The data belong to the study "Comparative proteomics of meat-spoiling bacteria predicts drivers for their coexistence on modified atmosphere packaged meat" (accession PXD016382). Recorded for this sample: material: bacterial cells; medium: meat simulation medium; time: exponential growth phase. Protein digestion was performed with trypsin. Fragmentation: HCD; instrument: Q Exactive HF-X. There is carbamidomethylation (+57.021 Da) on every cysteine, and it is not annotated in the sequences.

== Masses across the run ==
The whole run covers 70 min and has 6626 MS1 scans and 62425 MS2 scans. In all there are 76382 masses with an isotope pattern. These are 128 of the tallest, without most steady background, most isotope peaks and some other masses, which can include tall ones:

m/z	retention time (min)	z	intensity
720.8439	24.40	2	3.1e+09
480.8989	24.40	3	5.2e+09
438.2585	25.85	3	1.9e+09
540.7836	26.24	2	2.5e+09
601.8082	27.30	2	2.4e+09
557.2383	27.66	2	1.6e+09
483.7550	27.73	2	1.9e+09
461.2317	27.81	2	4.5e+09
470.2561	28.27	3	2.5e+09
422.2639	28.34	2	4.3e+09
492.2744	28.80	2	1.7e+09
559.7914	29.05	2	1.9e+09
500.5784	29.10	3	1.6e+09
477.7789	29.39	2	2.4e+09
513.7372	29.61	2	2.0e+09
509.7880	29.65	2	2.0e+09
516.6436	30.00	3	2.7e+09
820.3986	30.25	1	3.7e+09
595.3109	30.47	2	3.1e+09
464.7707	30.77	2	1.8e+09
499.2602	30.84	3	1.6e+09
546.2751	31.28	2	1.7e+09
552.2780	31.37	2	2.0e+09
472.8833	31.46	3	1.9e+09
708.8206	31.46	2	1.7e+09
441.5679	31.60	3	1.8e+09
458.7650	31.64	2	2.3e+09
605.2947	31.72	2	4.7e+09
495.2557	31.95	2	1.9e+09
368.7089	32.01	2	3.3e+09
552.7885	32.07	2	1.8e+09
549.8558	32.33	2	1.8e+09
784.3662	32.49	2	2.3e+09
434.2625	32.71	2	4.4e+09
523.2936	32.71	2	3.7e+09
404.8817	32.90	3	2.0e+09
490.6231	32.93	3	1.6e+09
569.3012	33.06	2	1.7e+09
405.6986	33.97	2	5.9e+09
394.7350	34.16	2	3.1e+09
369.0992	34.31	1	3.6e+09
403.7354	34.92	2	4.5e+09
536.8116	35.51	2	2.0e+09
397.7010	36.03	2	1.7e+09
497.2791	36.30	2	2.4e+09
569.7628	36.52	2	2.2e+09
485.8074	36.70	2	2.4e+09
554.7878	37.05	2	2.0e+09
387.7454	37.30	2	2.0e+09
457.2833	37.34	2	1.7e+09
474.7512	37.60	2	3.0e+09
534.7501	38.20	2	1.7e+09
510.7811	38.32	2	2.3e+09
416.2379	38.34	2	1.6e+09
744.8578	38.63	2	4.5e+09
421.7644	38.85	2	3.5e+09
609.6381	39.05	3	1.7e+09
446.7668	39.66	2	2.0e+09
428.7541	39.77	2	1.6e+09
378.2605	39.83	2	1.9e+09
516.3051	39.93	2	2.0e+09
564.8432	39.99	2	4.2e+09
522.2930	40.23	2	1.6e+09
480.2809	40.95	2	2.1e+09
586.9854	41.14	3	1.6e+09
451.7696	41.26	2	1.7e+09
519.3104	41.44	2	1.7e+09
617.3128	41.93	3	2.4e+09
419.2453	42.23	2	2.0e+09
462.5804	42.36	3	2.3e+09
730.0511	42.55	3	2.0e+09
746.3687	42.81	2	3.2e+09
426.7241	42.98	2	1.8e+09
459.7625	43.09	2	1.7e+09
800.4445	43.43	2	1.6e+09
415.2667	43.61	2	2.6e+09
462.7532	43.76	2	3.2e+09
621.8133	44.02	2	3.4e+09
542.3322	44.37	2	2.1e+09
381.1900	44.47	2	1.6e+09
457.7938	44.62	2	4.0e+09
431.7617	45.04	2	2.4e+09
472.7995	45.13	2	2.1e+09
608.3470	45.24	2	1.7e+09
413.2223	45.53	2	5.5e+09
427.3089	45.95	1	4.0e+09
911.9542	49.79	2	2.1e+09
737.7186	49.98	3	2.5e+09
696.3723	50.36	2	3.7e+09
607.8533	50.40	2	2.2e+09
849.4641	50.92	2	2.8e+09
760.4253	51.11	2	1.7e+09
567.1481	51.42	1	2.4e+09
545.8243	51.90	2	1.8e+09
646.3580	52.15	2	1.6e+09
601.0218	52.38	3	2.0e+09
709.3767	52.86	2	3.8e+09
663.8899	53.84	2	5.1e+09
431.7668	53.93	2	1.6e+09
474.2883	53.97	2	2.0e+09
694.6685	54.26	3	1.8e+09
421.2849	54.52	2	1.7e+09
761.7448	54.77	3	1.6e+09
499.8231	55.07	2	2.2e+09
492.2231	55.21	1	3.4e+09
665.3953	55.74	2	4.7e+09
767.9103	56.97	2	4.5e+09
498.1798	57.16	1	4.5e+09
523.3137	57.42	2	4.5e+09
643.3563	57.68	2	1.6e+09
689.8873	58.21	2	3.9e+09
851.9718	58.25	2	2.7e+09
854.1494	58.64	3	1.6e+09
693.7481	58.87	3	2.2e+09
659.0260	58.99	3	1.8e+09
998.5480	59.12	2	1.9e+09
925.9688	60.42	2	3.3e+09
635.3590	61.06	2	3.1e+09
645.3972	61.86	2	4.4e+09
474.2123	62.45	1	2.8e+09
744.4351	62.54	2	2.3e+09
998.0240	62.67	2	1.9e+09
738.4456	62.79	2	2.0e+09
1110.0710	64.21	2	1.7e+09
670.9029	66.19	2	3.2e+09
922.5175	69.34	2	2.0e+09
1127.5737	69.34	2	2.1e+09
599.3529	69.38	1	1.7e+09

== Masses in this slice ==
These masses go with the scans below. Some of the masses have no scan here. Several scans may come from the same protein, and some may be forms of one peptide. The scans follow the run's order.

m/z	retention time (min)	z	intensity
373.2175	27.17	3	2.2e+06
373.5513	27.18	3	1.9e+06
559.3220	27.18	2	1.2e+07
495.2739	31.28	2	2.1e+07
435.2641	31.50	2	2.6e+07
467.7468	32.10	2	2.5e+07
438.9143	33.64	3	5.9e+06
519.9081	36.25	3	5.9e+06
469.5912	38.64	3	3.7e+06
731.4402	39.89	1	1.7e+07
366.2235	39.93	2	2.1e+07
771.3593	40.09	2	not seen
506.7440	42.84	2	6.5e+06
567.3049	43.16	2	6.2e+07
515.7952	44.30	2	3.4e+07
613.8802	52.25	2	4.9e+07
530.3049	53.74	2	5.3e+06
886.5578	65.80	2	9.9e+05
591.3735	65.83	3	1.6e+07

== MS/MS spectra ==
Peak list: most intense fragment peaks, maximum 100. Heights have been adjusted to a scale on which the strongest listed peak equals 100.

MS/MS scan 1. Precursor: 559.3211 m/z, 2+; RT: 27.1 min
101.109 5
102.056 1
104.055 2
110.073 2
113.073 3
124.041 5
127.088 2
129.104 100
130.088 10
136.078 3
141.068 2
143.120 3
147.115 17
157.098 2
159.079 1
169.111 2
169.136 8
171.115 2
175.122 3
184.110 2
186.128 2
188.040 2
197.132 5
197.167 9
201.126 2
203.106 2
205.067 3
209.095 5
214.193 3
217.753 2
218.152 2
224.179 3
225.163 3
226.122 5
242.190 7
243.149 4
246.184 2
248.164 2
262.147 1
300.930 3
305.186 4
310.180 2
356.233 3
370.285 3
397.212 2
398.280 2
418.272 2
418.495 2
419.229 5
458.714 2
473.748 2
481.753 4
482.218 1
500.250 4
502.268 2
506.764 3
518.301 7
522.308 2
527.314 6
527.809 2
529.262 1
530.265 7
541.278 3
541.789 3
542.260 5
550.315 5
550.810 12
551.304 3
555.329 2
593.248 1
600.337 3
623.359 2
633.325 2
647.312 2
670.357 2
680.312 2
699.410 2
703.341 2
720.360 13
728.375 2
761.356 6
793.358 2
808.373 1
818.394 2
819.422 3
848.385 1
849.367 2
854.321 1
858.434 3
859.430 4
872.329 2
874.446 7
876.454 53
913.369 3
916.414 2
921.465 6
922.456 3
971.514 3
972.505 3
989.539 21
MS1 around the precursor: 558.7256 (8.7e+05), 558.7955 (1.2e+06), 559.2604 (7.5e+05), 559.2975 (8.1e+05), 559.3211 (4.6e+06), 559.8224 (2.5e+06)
Matched peaks: y1 at 147.12, y2 at 248.16, y3 at 305.19, y4 at 419.23, y5 at 518.30, y6 at 633.33, y7 at 720.36, y8 at 819.42, y9 at 876.45, y10 at 989.54, b2 at 242.19, b4 at 398.28, b6 at 600.34, b7 at 699.41, b10 at 971.51, y1-H2O at 129.10, y1-NH3 at 130.09, y7-NH3 at 703.34, y9-H2O at 858.43, y9-NH3 at 859.43, y10-NH3 at 972.51, b2-H2O at 224.18, b2-NH3 at 225.16, a1 at 101.11, a2 at 214.19, a4 at 370.29, precursor-H2O++ at 550.32, precursor-NH3++ at 550.81
Best hit: KIGVSDVNGTK
Conf.: 0.99
Could also be: n/a
Protein: ATP-dependent Clp protease ATP-binding subunit (RAK27_12115, A0AAW9JXQ5)
Likely interfering peptide: NKINSYSYK (2+), giving b2 at 243.15, y2 at 310.18, b3 at 356.23, y3 at 397.21, y5 at 647.31, y6 at 761.36, y7 at 874.45

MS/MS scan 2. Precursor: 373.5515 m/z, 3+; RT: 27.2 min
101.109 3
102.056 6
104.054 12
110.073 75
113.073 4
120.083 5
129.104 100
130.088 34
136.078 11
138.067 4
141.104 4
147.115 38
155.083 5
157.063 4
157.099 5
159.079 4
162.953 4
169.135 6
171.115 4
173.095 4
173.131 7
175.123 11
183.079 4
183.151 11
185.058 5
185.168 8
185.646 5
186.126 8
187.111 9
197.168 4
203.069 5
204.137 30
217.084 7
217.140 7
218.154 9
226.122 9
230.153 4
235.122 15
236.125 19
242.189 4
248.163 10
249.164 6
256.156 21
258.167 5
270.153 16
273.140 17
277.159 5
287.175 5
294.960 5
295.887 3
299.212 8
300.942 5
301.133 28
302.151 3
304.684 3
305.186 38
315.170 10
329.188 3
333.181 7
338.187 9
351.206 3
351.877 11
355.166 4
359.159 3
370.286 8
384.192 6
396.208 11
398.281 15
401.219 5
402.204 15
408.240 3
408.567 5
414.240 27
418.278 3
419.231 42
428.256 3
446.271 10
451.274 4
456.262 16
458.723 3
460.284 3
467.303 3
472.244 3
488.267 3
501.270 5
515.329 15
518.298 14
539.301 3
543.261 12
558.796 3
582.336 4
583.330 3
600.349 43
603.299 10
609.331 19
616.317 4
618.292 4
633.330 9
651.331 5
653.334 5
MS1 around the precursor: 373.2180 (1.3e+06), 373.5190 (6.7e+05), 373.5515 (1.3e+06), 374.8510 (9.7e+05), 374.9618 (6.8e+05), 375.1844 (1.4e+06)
Matched peaks: y1 at 147.12, y2 at 248.16, y3 at 305.19, y4 at 419.23, y5 at 518.30, y6 at 633.33, b2 at 242.19, b3 at 299.21, b4 at 398.28, b6 at 600.35, y1-H2O at 129.10, y1-NH3 at 130.09, y2-H2O at 230.15, y3-H2O at 287.18, y4-H2O at 401.22, y4-NH3 at 402.20, y5-NH3 at 501.27, b3-H2O++ at 141.10, b5-H2O at 467.30, b6-H2O at 582.34, a1 at 101.11, a4 at 370.29, int GVSD at 359.16
Best hit: KIGVSDVNGTK isolated at M+1
Conf.: 0.99
Could also be: n/a
Protein: ATP-dependent Clp protease ATP-binding subunit (RAK27_12115, A0AAW9JXQ5)

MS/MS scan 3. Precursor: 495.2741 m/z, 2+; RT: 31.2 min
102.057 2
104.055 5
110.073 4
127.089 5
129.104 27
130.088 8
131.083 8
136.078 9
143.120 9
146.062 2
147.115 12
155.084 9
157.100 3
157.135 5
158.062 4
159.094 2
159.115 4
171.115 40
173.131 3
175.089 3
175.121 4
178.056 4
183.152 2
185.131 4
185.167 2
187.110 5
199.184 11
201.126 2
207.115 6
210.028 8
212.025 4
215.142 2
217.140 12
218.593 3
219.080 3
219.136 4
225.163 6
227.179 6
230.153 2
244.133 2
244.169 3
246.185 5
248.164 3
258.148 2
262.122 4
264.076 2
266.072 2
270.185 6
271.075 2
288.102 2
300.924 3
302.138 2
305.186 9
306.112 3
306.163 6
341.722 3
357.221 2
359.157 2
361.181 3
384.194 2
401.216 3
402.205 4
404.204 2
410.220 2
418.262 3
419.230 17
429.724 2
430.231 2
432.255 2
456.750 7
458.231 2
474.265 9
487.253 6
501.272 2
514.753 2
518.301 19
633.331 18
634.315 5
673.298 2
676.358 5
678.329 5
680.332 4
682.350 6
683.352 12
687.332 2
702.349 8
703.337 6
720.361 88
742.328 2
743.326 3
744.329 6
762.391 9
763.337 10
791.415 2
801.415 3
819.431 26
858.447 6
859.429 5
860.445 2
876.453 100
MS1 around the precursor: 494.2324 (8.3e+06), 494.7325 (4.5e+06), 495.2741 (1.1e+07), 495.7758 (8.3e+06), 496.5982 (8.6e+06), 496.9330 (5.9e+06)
Against scan 1, the neutral mass is about 128.09 Da lighter. Shared peaks include scan 1's y2, y3, y4, y5, y6, y7, y8 and y9. Shifted by that mass: that scan's b4 to 270.19 (b3 here).
Matched peaks: y1 at 147.12, y2 at 248.16, y3 at 305.19, y4 at 419.23, y5 at 518.30, y6 at 633.33, y7 at 720.36, y8 at 819.43, y8++ at 410.22, y9 at 876.45, b2 at 171.12, b3 at 270.19, b4 at 357.22, y1-H2O at 129.10, y1-NH3 at 130.09, y2-H2O at 230.15, y4-H2O at 401.22, y4-NH3 at 402.21, y5-NH3 at 501.27, y7-H2O at 702.35, y7-NH3 at 703.34, y8-H2O at 801.42, y9-H2O at 858.45, y9-NH3 at 859.43, y9-H2O++ at 429.72, a2 at 143.12, int GV at 157.10, int VS-CO at 159.12, int VS at 187.11, int GVS at 244.13, int VSD at 302.14
Best hit: IGVSDVNGTK
Conf.: 0.99
Could also be: n/a
Protein: ATP-dependent Clp protease ATP-binding subunit (RAK27_12115, A0AAW9JXQ5)

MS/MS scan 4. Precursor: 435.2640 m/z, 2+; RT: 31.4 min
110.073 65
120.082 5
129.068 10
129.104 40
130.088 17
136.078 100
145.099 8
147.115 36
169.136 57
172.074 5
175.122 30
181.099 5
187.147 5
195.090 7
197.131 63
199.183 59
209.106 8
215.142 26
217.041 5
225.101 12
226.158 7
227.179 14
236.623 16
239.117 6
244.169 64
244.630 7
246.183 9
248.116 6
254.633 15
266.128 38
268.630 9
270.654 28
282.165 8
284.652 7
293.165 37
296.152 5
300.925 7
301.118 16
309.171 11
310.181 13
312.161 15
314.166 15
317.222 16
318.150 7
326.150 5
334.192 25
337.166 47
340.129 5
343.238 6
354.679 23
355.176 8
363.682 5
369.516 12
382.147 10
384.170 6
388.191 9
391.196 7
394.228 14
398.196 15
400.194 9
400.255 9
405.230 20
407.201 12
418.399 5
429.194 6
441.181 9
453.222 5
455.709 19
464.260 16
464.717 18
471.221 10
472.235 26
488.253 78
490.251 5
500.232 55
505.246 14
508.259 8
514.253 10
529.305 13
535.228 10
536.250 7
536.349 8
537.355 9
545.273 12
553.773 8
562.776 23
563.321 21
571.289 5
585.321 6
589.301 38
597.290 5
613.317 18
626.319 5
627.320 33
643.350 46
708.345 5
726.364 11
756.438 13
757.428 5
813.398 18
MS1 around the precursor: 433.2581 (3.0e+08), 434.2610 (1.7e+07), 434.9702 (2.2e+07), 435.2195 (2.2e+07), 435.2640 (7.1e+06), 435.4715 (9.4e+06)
Matched peaks: y1 at 147.12, y2 at 244.17, y3 at 343.24, y5 at 529.31, y6 at 643.35, y7 at 756.44, b2 at 227.18, y1-H2O at 129.10, y1-NH3 at 130.09, y2-H2O at 226.16, y6-NH3 at 626.32, a2 at 199.18
Best hit: IINGEVPK
Conf.: 0.95
Could also be: n/a
Protein: ATP-dependent Clp protease ATP-binding subunit (RAK27_12115, A0AAW9JXQ5)
Likely interfering peptide: AGHAYIPVDSHTPSER (4+), giving b2 at 129.07, y1 at 175.12, b3 at 266.13, b4 at 337.17, y3 at 391.20, y4 at 488.25, b5 at 500.23, y5 at 589.30, b6 at 613.32, y6 at 726.36, y7 at 813.40

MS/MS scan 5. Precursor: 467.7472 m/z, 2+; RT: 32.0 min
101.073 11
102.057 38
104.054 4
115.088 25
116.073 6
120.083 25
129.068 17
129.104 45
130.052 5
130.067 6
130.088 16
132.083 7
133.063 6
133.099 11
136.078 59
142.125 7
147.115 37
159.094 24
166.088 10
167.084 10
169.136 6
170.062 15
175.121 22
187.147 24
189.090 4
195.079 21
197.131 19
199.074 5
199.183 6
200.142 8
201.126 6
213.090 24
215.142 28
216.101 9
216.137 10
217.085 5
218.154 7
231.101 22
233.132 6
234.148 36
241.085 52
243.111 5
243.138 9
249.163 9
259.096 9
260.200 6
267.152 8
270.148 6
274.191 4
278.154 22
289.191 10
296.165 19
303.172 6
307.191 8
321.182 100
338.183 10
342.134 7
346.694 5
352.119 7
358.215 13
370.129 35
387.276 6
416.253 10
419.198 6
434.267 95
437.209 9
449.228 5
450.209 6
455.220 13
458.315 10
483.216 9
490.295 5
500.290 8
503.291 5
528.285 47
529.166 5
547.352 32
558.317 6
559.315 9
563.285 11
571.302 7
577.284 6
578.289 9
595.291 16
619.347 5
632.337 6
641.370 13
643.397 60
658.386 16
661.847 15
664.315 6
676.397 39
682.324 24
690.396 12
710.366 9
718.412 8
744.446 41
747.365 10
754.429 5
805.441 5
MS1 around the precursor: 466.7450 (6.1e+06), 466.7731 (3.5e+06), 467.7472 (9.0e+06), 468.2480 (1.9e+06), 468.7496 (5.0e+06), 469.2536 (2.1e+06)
Matched peaks: y1 at 147.12, y2 at 234.15, y3 at 321.18, y4 at 434.27, y5 at 547.35, y6 at 676.40, y7 at 805.44, b2 at 259.10, y1-H2O at 129.10, y1-NH3 at 130.09, y2-H2O at 216.14, y3-H2O at 303.17, y4-H2O at 416.25, y6-H2O at 658.39, b2-H2O at 241.09, b3-H2O at 370.13, b4-H2O at 483.22, a1 at 102.06, a2 at 231.10
Best hit: EEEILSSK
Conf.: 0.99
Could also be: n/a
Protein: ATP-dependent Clp protease ATP-binding subunit (RAK27_12115, A0AAW9JXQ5)

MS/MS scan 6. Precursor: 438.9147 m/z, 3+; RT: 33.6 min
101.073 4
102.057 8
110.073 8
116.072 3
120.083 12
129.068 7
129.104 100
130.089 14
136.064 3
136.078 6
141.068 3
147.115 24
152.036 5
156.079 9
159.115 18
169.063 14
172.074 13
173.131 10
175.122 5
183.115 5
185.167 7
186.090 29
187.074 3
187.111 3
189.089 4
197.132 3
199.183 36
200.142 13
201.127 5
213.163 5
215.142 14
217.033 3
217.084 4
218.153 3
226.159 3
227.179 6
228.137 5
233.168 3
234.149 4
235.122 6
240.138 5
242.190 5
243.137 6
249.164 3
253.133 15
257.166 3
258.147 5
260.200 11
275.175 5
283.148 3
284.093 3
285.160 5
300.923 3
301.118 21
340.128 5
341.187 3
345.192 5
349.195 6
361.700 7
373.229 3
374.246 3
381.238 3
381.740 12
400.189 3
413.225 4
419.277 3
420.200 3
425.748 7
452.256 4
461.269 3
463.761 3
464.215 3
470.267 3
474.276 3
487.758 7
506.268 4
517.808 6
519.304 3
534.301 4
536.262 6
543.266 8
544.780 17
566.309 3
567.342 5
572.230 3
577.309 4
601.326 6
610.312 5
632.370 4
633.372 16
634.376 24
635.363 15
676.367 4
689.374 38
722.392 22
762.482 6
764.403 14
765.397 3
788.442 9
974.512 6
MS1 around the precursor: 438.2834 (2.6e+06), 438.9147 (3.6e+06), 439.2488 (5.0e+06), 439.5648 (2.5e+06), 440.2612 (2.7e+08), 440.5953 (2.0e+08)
Relative to scan 4, the neutral mass is about 445.21 Da heavier. The peaks in common include that scan's b2 and y1. Shifted by that mass: scan 4's y2 to 689.37 (y6 here), y3 to 788.44 (y7 here), y5 to 974.51 (y9 here).
Matched peaks: y1 at 147.12, y2 at 218.15, y3 at 349.20, y6 at 689.37, y6++ at 345.19, y7 at 788.44, y9 at 974.51, y9++ at 487.76, y10++ at 544.78, y11++ at 601.33, b2 at 227.18, y1-H2O at 129.10, y1-NH3 at 130.09, y2-H2O at 200.14, y2-NH3 at 201.13, y10-NH3++ at 536.26, a2 at 199.18, int ING at 285.16, int NGE at 301.12, int PKD at 341.19, int NGEV at 400.19, int PKDMA at 543.27, immonium E at 102.06
Best hit: IINGEVPKDMAK
Conf.: 0.99
Could also be: n/a
Protein: ATP-dependent Clp protease ATP-binding subunit (RAK27_12115, A0AAW9JXQ5)

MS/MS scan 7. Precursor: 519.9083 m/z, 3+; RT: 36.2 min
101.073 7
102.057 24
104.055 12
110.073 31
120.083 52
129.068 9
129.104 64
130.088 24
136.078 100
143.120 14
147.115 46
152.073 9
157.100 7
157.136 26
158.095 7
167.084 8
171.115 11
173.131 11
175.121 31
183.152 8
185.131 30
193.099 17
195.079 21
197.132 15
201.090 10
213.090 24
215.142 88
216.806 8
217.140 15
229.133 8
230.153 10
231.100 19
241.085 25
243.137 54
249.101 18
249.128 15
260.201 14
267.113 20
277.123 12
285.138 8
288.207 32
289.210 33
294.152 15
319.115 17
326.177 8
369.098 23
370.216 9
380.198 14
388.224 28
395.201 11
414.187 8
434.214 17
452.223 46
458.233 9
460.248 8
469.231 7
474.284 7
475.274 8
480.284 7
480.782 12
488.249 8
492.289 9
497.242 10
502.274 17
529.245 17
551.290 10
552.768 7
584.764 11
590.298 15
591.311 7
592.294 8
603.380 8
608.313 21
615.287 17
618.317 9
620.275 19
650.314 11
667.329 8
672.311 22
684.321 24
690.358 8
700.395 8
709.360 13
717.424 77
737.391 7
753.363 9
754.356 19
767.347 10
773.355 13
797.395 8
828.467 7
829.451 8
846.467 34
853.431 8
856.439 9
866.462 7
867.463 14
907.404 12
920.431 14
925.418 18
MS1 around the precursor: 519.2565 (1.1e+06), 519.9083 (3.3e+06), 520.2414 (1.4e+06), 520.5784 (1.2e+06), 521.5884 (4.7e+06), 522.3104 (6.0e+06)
Matched peaks: y1 at 147.12, y2 at 294.15, y3 at 395.20, y4 at 452.22, y5 at 615.29, y6 at 672.31, y7 at 773.36, y8 at 920.43, y9++ at 529.25, y11++ at 650.31, y1-H2O at 129.10, y1-NH3 at 130.09, y2-CH4SO at 230.15, y2-NH3 at 277.12, y4-CH4SO at 388.22, y4-H2O at 434.21, y5-CH4SO at 551.29, y6-CH4SO at 608.31, y7-CH4SO at 709.36, y10-H2O++ at 584.76, y11-CH4SO++ at 618.32, b2-H2O at 241.09, b5-H2O at 620.28, b6-H2O at 767.35, b8-H2O at 925.42, a1 at 102.06, a2 at 231.10, int IEH at 380.20, immonium M at 104.06, immonium H at 110.07, immonium F at 120.08, immonium Y at 136.08
Best hit: EEIEHFTGYGTM(+15.99)K
Conf.: 0.99
Could also be: n/a
Protein: ATP-dependent Clp protease ATP-binding subunit (RAK27_12115, A0AAW9JXQ5)

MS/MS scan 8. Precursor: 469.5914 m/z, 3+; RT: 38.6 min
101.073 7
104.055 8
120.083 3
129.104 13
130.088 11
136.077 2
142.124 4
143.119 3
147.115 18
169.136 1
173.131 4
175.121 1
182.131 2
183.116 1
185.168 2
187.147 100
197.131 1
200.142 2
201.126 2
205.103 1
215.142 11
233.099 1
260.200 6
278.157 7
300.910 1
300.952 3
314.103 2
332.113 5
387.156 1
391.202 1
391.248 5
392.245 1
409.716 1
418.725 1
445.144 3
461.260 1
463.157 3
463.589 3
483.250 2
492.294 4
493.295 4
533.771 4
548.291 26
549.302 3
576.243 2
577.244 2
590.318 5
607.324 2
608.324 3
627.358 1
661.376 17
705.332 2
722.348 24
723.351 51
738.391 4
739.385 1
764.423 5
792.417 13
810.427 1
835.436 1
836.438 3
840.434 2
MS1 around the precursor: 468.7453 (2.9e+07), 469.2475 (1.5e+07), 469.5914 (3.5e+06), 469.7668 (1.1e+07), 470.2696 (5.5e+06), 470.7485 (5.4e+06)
Matched peaks: y1 at 175.12, y7++ at 409.72, y8++ at 483.25, y9++ at 533.77, y10++ at 590.32, a1 at 101.07, a2 at 200.14, precursor-H2O+++ at 463.59, immonium F at 120.08
Best hit: QVITFATDEARR
Conf.: 0.90
Could also be: n/a
Protein: ATP-dependent Clp protease ATP-binding subunit (RAK27_12115, A0AAW9JXQ5)

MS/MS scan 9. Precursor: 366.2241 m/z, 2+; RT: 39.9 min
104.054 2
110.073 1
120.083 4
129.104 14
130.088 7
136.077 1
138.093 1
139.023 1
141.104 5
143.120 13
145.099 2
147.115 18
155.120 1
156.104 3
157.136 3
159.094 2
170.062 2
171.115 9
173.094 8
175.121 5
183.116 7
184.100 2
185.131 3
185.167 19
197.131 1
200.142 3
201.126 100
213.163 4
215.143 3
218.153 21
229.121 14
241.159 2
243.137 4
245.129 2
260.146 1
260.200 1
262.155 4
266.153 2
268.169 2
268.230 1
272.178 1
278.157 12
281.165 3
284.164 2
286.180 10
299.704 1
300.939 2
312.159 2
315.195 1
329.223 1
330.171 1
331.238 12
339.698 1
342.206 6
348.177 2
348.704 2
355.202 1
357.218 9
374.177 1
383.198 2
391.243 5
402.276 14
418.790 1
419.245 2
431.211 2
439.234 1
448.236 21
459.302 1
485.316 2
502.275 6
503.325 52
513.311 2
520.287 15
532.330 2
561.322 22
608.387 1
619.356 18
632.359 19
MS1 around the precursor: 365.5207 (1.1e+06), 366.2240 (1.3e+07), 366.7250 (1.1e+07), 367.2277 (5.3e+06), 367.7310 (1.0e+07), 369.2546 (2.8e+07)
Matched peaks: y1 at 147.12, y2 at 218.15, y3 at 331.24, y4 at 402.28, y5 at 503.33, b2 at 229.12, b3 at 330.17, y1-H2O at 129.10, y1-NH3 at 130.09, y2-H2O at 200.14, y5-H2O at 485.32, y6-H2O++ at 299.70, b3-H2O at 312.16, b4-H2O at 383.20, a2 at 201.13, precursor-H2O++ at 357.22, int TA-CO at 145.10, int AL-CO at 157.14, int TA at 173.09, int AL at 185.13, int LT-H2O at 197.13, int LT at 215.14, int LTA-H2O at 268.17, int LTA at 286.18
Best hit: DLTALAK
Conf.: 0.95
Could also be: n/a
Protein: ATP-dependent Clp protease ATP-binding subunit (RAK27_12115, A0AAW9JXQ5)

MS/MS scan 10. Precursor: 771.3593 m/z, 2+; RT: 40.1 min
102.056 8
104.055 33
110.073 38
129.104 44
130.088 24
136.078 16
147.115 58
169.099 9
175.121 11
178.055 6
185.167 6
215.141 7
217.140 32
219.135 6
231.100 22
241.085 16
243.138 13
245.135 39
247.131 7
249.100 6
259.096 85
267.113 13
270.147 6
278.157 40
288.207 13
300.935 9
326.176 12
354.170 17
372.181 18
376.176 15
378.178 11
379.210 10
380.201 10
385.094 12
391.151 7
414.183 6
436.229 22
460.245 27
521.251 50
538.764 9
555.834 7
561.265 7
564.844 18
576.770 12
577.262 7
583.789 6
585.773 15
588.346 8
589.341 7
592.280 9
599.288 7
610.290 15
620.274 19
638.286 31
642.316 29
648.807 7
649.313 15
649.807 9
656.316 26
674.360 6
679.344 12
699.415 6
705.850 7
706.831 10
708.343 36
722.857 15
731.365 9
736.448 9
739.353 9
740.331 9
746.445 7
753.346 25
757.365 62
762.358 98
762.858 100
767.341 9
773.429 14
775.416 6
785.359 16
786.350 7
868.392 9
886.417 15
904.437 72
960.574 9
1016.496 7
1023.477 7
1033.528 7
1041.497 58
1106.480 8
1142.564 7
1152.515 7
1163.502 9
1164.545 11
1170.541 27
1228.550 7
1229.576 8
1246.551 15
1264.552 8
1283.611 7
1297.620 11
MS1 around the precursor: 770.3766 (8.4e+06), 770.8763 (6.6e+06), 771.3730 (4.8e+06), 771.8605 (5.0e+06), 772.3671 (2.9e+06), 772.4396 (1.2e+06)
Against scan 7, the neutral mass is about 16.00 Da lighter. The peaks in common include scan 7's y1. Moved by the same mass: that scan's y2 to 278.16, y3 to 379.21, y4 to 436.23, y5 to 599.29, y6 to 656.32.
Matched peaks: y1 at 147.12, y2 at 278.16, y3 at 379.21, y4 at 436.23, y5 at 599.29, y6 at 656.32, y7 at 757.37, y8 at 904.44, y9 at 1041.50, y9++ at 521.25, y10 at 1170.54, y10++ at 585.77, y11++ at 642.32, y12++ at 706.83, b2 at 259.10, b3 at 372.18, b5 at 638.29, b6 at 785.36, b11 at 1264.55, y1-H2O at 129.10, y1-NH3 at 130.09, y7-H2O at 739.35, y7-NH3 at 740.33, y8-H2O at 886.42, y9-H2O at 1023.48, y10-H2O++ at 576.77, y10-NH3++ at 577.26, b2-H2O at 241.09, b3-H2O at 354.17, b5-H2O at 620.27, b6-H2O at 767.34, b7-H2O at 868.39, b11-H2O at 1246.55, a1 at 102.06, a2 at 231.10, a5 at 610.29, precursor-H2O++ at 762.36, int EI-CO at 215.14, int EI at 243.14, int EH-H2O at 249.10, int EH at 267.11, int EHF at 414.18, immonium M at 104.06, immonium H at 110.07, immonium Y at 136.08, precursor-H2O++ iso1 at 762.86
Best hit: EEIEHFTGYGTMK
Conf.: 0.99
Could also be: n/a
Protein: ATP-dependent Clp protease ATP-binding subunit (RAK27_12115, A0AAW9JXQ5)
Likely interfering peptide: MLMMQMGQKPSEK (2+), giving b2 at 245.14, b3 at 376.18, y4 at 460.25, y5 at 588.35, y7 at 773.43

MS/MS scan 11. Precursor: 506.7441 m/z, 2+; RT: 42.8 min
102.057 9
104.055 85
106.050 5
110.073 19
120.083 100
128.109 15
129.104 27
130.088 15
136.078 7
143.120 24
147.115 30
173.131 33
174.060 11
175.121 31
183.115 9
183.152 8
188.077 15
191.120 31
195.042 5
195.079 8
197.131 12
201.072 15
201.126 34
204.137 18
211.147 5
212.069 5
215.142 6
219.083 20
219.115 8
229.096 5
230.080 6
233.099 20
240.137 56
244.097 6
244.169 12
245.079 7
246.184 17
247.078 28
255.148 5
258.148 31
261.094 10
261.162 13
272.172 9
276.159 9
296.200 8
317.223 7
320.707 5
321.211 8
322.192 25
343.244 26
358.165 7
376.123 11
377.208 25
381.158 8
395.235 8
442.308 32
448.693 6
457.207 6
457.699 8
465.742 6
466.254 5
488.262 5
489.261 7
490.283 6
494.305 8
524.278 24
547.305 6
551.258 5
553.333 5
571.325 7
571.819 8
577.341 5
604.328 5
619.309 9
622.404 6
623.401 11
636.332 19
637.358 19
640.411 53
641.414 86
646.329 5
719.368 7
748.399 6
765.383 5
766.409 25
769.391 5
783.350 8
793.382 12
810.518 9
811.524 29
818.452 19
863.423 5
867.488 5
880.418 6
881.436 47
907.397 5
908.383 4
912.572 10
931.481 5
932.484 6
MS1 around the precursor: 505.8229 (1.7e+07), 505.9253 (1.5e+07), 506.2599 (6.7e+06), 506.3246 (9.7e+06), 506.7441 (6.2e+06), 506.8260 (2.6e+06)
Matched peaks: y1 at 147.12, y2 at 276.16, y3 at 377.21, y4 at 524.28, y5 at 637.36, y6 at 766.41, y7 at 881.44, b2 at 247.08, b3 at 376.12, y1-H2O at 129.10, y1-NH3 at 130.09, y2-H2O at 258.15, y6-H2O at 748.40, y7-H2O at 863.42, a2 at 219.08, int DEL at 358.17, immonium E at 102.06, immonium M at 104.06, immonium F at 120.08
Best hit: MDELFTEK
Conf.: 0.99
Could also be: n/a
Protein: ATP-dependent Clp protease ATP-binding subunit (RAK27_12115, A0AAW9JXQ5)

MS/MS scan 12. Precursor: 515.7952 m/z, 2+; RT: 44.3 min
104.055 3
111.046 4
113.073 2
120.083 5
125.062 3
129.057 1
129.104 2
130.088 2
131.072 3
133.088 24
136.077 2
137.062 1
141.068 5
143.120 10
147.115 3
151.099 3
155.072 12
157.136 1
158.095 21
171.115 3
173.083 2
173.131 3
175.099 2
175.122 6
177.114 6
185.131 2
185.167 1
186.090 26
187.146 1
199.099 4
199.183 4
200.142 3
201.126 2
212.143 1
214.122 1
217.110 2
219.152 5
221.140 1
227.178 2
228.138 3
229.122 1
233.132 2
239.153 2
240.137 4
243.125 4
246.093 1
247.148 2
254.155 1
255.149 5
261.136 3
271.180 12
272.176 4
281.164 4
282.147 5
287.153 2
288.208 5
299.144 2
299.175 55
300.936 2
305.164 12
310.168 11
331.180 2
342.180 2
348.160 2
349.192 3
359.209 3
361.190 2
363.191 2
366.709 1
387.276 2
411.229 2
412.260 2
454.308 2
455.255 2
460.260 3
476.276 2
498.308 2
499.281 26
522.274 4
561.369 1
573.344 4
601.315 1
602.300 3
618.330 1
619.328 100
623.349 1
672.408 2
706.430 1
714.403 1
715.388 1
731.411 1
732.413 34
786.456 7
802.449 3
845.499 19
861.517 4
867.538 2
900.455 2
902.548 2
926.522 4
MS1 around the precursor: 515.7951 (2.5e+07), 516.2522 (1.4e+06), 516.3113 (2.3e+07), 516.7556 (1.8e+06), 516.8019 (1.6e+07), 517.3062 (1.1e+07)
Matched peaks: y1 at 175.12, y2 at 272.18, y3 at 359.21, y4 at 522.27, y5 at 619.33, y5++ at 310.17, y6 at 732.41, y6++ at 366.71, y7 at 845.50, b2 at 186.09, b3 at 299.18, b4 at 412.26, y2-NH3 at 255.15, y3-NH3 at 342.18, y5-H2O at 601.32, y5-NH3 at 602.30, y6-H2O at 714.40, y6-NH3 at 715.39, b3-H2O at 281.16, b3-NH3 at 282.15, a2 at 158.10, a3 at 271.18, int AL-CO at 157.14, int AL at 185.13, int LL-CO at 199.18, int LL at 227.18, int PYS at 348.16, immonium Y at 136.08
Best hit: NALLPYSPR
Conf.: 0.99
Could also be: n/a
Protein: ATP-dependent Clp protease ATP-binding subunit (RAK27_12115, A0AAW9JXQ5)
Likely interfering peptide: MNYFITDK (2+), giving y1 at 147.12, b2 at 246.09, y3 at 363.19, y4 at 476.28, y5 at 623.35, y7 at 900.46

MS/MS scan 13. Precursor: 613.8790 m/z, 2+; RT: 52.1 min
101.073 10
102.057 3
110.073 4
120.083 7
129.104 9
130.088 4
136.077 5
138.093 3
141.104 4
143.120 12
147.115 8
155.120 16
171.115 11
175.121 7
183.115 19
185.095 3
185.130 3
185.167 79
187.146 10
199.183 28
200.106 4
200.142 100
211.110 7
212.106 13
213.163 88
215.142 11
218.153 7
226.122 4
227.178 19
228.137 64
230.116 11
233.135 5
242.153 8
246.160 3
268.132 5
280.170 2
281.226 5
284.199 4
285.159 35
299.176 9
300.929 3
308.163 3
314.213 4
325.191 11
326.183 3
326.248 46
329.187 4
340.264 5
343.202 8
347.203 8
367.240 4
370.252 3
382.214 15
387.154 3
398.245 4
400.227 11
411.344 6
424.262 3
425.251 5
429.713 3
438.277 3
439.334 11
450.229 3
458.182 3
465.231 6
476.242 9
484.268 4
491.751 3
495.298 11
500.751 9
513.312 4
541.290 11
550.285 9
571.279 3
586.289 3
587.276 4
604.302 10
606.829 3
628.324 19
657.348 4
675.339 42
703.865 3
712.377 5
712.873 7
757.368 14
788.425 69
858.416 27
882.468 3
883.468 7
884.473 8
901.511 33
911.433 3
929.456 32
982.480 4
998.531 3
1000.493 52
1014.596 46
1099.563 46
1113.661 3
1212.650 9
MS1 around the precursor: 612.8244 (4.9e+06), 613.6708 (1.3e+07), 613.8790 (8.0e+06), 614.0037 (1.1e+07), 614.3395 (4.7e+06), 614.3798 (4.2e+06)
Matched peaks: y1 at 147.12, y2 at 218.15, y4 at 476.24, y5 at 604.30, y6 at 675.34, y7 at 788.43, y8 at 901.51, y9 at 1014.60, y10 at 1113.66, b2 at 213.16, b3 at 326.25, b4 at 439.33, y1-H2O at 129.10, y1-NH3 at 130.09, y2-H2O at 200.14, y3-H2O at 329.19, y5-H2O at 586.29, y5-NH3 at 587.28, a2 at 185.17, int LIL at 340.26, int QEE at 387.15, immonium Q at 101.07, immonium E at 102.06
Best hit: LVLILAQEEAK
Conf.: 0.99
Could also be: n/a
Protein: ATP-dependent Clp protease ATP-binding subunit (RAK27_12115, A0AAW9JXQ5)
Likely interfering peptide: NLGIQTIVAATESGHTAR (3+), giving y1 at 175.12, b2 at 228.14, y2 at 246.16, b3 at 285.16, b4 at 398.25, y4 at 484.27, y5 at 541.29, y6 at 628.32, y7 at 757.37, y8 at 858.42, y9 at 929.46, y10 at 1000.49, y11 at 1099.56, y12 at 1212.65

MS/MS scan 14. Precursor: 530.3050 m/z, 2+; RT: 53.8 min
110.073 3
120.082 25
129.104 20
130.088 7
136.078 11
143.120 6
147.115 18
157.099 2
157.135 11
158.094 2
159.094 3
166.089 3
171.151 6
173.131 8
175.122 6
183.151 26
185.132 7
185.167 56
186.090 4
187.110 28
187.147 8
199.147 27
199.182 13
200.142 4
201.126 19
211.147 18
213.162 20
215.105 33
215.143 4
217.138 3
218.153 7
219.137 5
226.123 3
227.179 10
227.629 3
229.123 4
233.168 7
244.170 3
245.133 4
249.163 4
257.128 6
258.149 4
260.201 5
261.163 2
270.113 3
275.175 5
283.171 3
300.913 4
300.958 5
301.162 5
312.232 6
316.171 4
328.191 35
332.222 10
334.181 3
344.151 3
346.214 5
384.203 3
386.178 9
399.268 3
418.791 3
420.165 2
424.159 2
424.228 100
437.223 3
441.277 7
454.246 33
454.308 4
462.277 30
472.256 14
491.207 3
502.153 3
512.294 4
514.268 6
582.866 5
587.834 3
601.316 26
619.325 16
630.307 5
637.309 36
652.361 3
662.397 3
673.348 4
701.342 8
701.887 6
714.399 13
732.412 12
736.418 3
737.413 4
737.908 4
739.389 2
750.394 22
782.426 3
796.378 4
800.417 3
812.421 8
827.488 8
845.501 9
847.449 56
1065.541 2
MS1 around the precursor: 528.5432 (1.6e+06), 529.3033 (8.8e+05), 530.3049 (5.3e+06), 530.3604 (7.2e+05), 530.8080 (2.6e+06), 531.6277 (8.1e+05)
Matched peaks: y1 at 175.12, y5 at 619.33, y6 at 732.41, y7 at 845.50, b2 at 215.11, b3 at 328.19, b4 at 441.28, y1-NH3 at 158.09, y5-H2O at 601.32, y5-H2O++ at 301.16, y6-H2O at 714.40, y7-H2O at 827.49, a2 at 187.11, immonium Y at 136.08
Best hit: N(+0.98)VILPYSPR
Conf.: 0.95
Could also be: n/a
Protein: a variant or close relative of ATP-dependent Clp protease ATP-binding subunit (RAK27_12115, A0AAW9JXQ5)

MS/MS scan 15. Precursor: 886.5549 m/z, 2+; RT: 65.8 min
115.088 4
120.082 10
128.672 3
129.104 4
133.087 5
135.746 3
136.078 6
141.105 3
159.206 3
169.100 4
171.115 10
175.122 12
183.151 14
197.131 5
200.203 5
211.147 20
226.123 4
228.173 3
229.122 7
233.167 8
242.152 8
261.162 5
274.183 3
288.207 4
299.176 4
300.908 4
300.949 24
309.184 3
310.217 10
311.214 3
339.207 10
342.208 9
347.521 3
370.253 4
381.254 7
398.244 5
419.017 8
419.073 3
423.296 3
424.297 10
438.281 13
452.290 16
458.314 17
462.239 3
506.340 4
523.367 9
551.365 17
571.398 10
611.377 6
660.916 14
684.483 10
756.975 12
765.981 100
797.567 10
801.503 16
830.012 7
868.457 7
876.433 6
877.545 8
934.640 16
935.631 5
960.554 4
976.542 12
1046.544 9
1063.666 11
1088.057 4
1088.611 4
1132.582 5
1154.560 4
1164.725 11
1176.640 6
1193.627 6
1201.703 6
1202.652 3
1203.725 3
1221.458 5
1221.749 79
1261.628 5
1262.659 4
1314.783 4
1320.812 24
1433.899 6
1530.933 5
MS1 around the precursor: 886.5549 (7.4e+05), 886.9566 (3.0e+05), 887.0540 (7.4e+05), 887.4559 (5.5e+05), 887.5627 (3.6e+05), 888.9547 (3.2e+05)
Matched peaks: y1 at 175.12, y2 at 288.21, y4 at 458.31, y5 at 571.40, y6 at 684.48, y7 at 797.57, y8 at 934.64, y9 at 1063.67, y10 at 1164.73, y11 at 1221.75, y11++ at 611.38, y12 at 1320.81, y12++ at 660.92, y13 at 1433.90, y14 at 1530.93, y14++ at 765.98, y15++ at 801.50, y16++ at 830.01, b2 at 171.12, b3 at 242.15, b4 at 339.21, b5 at 452.29, b6 at 551.37, b11 at 1088.61, b12 at 1201.70, b13 at 1314.78, y11-H2O at 1203.73, y14-H2O++ at 756.98, a4 at 311.21, a5 at 424.30, a6 at 523.37, precursor-H2O++ at 877.55, int AP-CO at 141.11, int AP at 169.10, int PL-CO at 183.15, int PL at 211.15, int GAP at 226.12, int PLV at 310.22, int APLV at 381.25
Best hit: LGAPLVGTEHLLLGLLR
Conf.: 0.99
Could also be: n/a
Protein: ATP-dependent Clp protease ATP-binding subunit (RAK27_12115, A0AAW9JXQ5)

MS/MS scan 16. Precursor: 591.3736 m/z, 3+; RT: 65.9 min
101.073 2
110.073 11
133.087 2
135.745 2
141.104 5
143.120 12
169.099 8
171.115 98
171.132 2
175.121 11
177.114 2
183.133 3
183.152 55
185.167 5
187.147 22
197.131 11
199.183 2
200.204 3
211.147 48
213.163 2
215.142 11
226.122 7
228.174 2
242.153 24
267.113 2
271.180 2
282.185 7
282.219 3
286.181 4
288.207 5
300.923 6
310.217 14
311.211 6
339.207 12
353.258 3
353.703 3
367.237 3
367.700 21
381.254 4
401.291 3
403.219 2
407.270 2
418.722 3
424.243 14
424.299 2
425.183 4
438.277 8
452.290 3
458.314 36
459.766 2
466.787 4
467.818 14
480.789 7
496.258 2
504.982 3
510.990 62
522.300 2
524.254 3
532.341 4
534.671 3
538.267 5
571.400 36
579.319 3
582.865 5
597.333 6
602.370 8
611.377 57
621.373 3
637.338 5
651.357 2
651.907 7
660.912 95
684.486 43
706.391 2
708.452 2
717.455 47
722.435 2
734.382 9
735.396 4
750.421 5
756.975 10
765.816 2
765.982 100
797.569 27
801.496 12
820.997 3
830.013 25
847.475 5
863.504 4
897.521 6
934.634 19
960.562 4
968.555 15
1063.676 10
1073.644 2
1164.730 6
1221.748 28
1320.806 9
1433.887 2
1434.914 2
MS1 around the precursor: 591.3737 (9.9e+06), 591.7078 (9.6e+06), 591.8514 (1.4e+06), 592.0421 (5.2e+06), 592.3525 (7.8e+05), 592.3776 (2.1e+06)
Same neutral mass as scan 15, at another charge and at about the same time. Shared peaks include scan 15's y10, y11, y11++, y12, y12++, y14++, y15++ and y16++.
Matched peaks: y1 at 175.12, y2 at 288.21, y3 at 401.29, y4 at 458.31, y5 at 571.40, y6 at 684.49, y7 at 797.57, y8 at 934.63, y8++ at 467.82, y9 at 1063.68, y9++ at 532.34, y10 at 1164.73, y10++ at 582.87, y11 at 1221.75, y11++ at 611.38, y12 at 1320.81, y12++ at 660.91, y13++ at 717.46, y14++ at 765.98, y14+++ at 510.99, y15++ at 801.50, y15+++ at 534.67, y16++ at 830.01, b2 at 171.12, b3 at 242.15, b4 at 339.21, b5 at 452.29, y2-NH3 at 271.18, y11-H2O++ at 602.37, y12-H2O++ at 651.91, y13-H2O++ at 708.45, y14-H2O++ at 756.98, a2 at 143.12, a4 at 311.21, a5 at 424.30, int AP-CO at 141.10, int AP at 169.10, int PL-CO at 183.15, int LV-CO at 185.17, int PL at 211.15, int LV at 213.16, int GAP at 226.12, int EH at 267.11, int APL at 282.19, int PLV at 310.22, int PLVG at 367.24, int APLV at 381.25, int GTEH at 425.18, int PLVGTE at 597.33, immonium H at 110.07
Best hit: LGAPLVGTEHLLLGLLR
Conf.: 0.99
Could also be: n/a
Protein: ATP-dependent Clp protease ATP-binding subunit (RAK27_12115, A0AAW9JXQ5)
Likely interfering peptide: TLAYLVDLFK (2+), giving b2 at 215.14, b3 at 286.18, y3 at 407.27, y4 at 522.30, y7 at 897.52, y8 at 968.56

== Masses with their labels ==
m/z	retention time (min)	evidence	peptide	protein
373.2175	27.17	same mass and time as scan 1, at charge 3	KIGVSDVNGTK	ATP-dependent Clp protease ATP-binding subunit (A0AAW9JXQ5)
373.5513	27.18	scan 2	KIGVSDVNGTK isolated at M+1	ATP-dependent Clp protease ATP-binding subunit (A0AAW9JXQ5)
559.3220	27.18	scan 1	KIGVSDVNGTK	ATP-dependent Clp protease ATP-binding subunit (A0AAW9JXQ5)
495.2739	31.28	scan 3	IGVSDVNGTK	ATP-dependent Clp protease ATP-binding subunit (A0AAW9JXQ5)
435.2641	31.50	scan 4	IINGEVPK	ATP-dependent Clp protease ATP-binding subunit (A0AAW9JXQ5)
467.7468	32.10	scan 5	EEEILSSK	ATP-dependent Clp protease ATP-binding subunit (A0AAW9JXQ5)
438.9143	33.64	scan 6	IINGEVPKDMAK	ATP-dependent Clp protease ATP-binding subunit (A0AAW9JXQ5)
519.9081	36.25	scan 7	EEIEHFTGYGTM(+15.99)K	ATP-dependent Clp protease ATP-binding subunit (A0AAW9JXQ5)
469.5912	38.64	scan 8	QVITFATDEARR	ATP-dependent Clp protease ATP-binding subunit (A0AAW9JXQ5)
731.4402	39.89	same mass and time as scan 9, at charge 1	DLTALAK	ATP-dependent Clp protease ATP-binding subunit (A0AAW9JXQ5)
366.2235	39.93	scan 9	DLTALAK	ATP-dependent Clp protease ATP-binding subunit (A0AAW9JXQ5)
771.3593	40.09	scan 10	EEIEHFTGYGTMK	ATP-dependent Clp protease ATP-binding subunit (A0AAW9JXQ5)
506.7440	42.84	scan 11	MDELFTEK	ATP-dependent Clp protease ATP-binding subunit (A0AAW9JXQ5)
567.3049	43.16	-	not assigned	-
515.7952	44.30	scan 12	NALLPYSPR	ATP-dependent Clp protease ATP-binding subunit (A0AAW9JXQ5)
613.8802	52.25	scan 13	LVLILAQEEAK	ATP-dependent Clp protease ATP-binding subunit (A0AAW9JXQ5)
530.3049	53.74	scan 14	N(+0.98)VILPYSPR	a variant or close relative of ATP-dependent Clp protease ATP-binding subunit (A0AAW9JXQ5)
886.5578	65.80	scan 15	LGAPLVGTEHLLLGLLR	ATP-dependent Clp protease ATP-binding subunit (A0AAW9JXQ5)
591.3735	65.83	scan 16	LGAPLVGTEHLLLGLLR	ATP-dependent Clp protease ATP-binding subunit (A0AAW9JXQ5)

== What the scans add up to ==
- Scans 1, 2, 3, 4, 5, 6, 7, 8, 9, 10, 11, 12, 13, 14, 15 and 16: 13 peptides of ATP-dependent Clp protease ATP-binding subunit (RAK27_12115, A0AAW9JXQ5) or of its close relatives.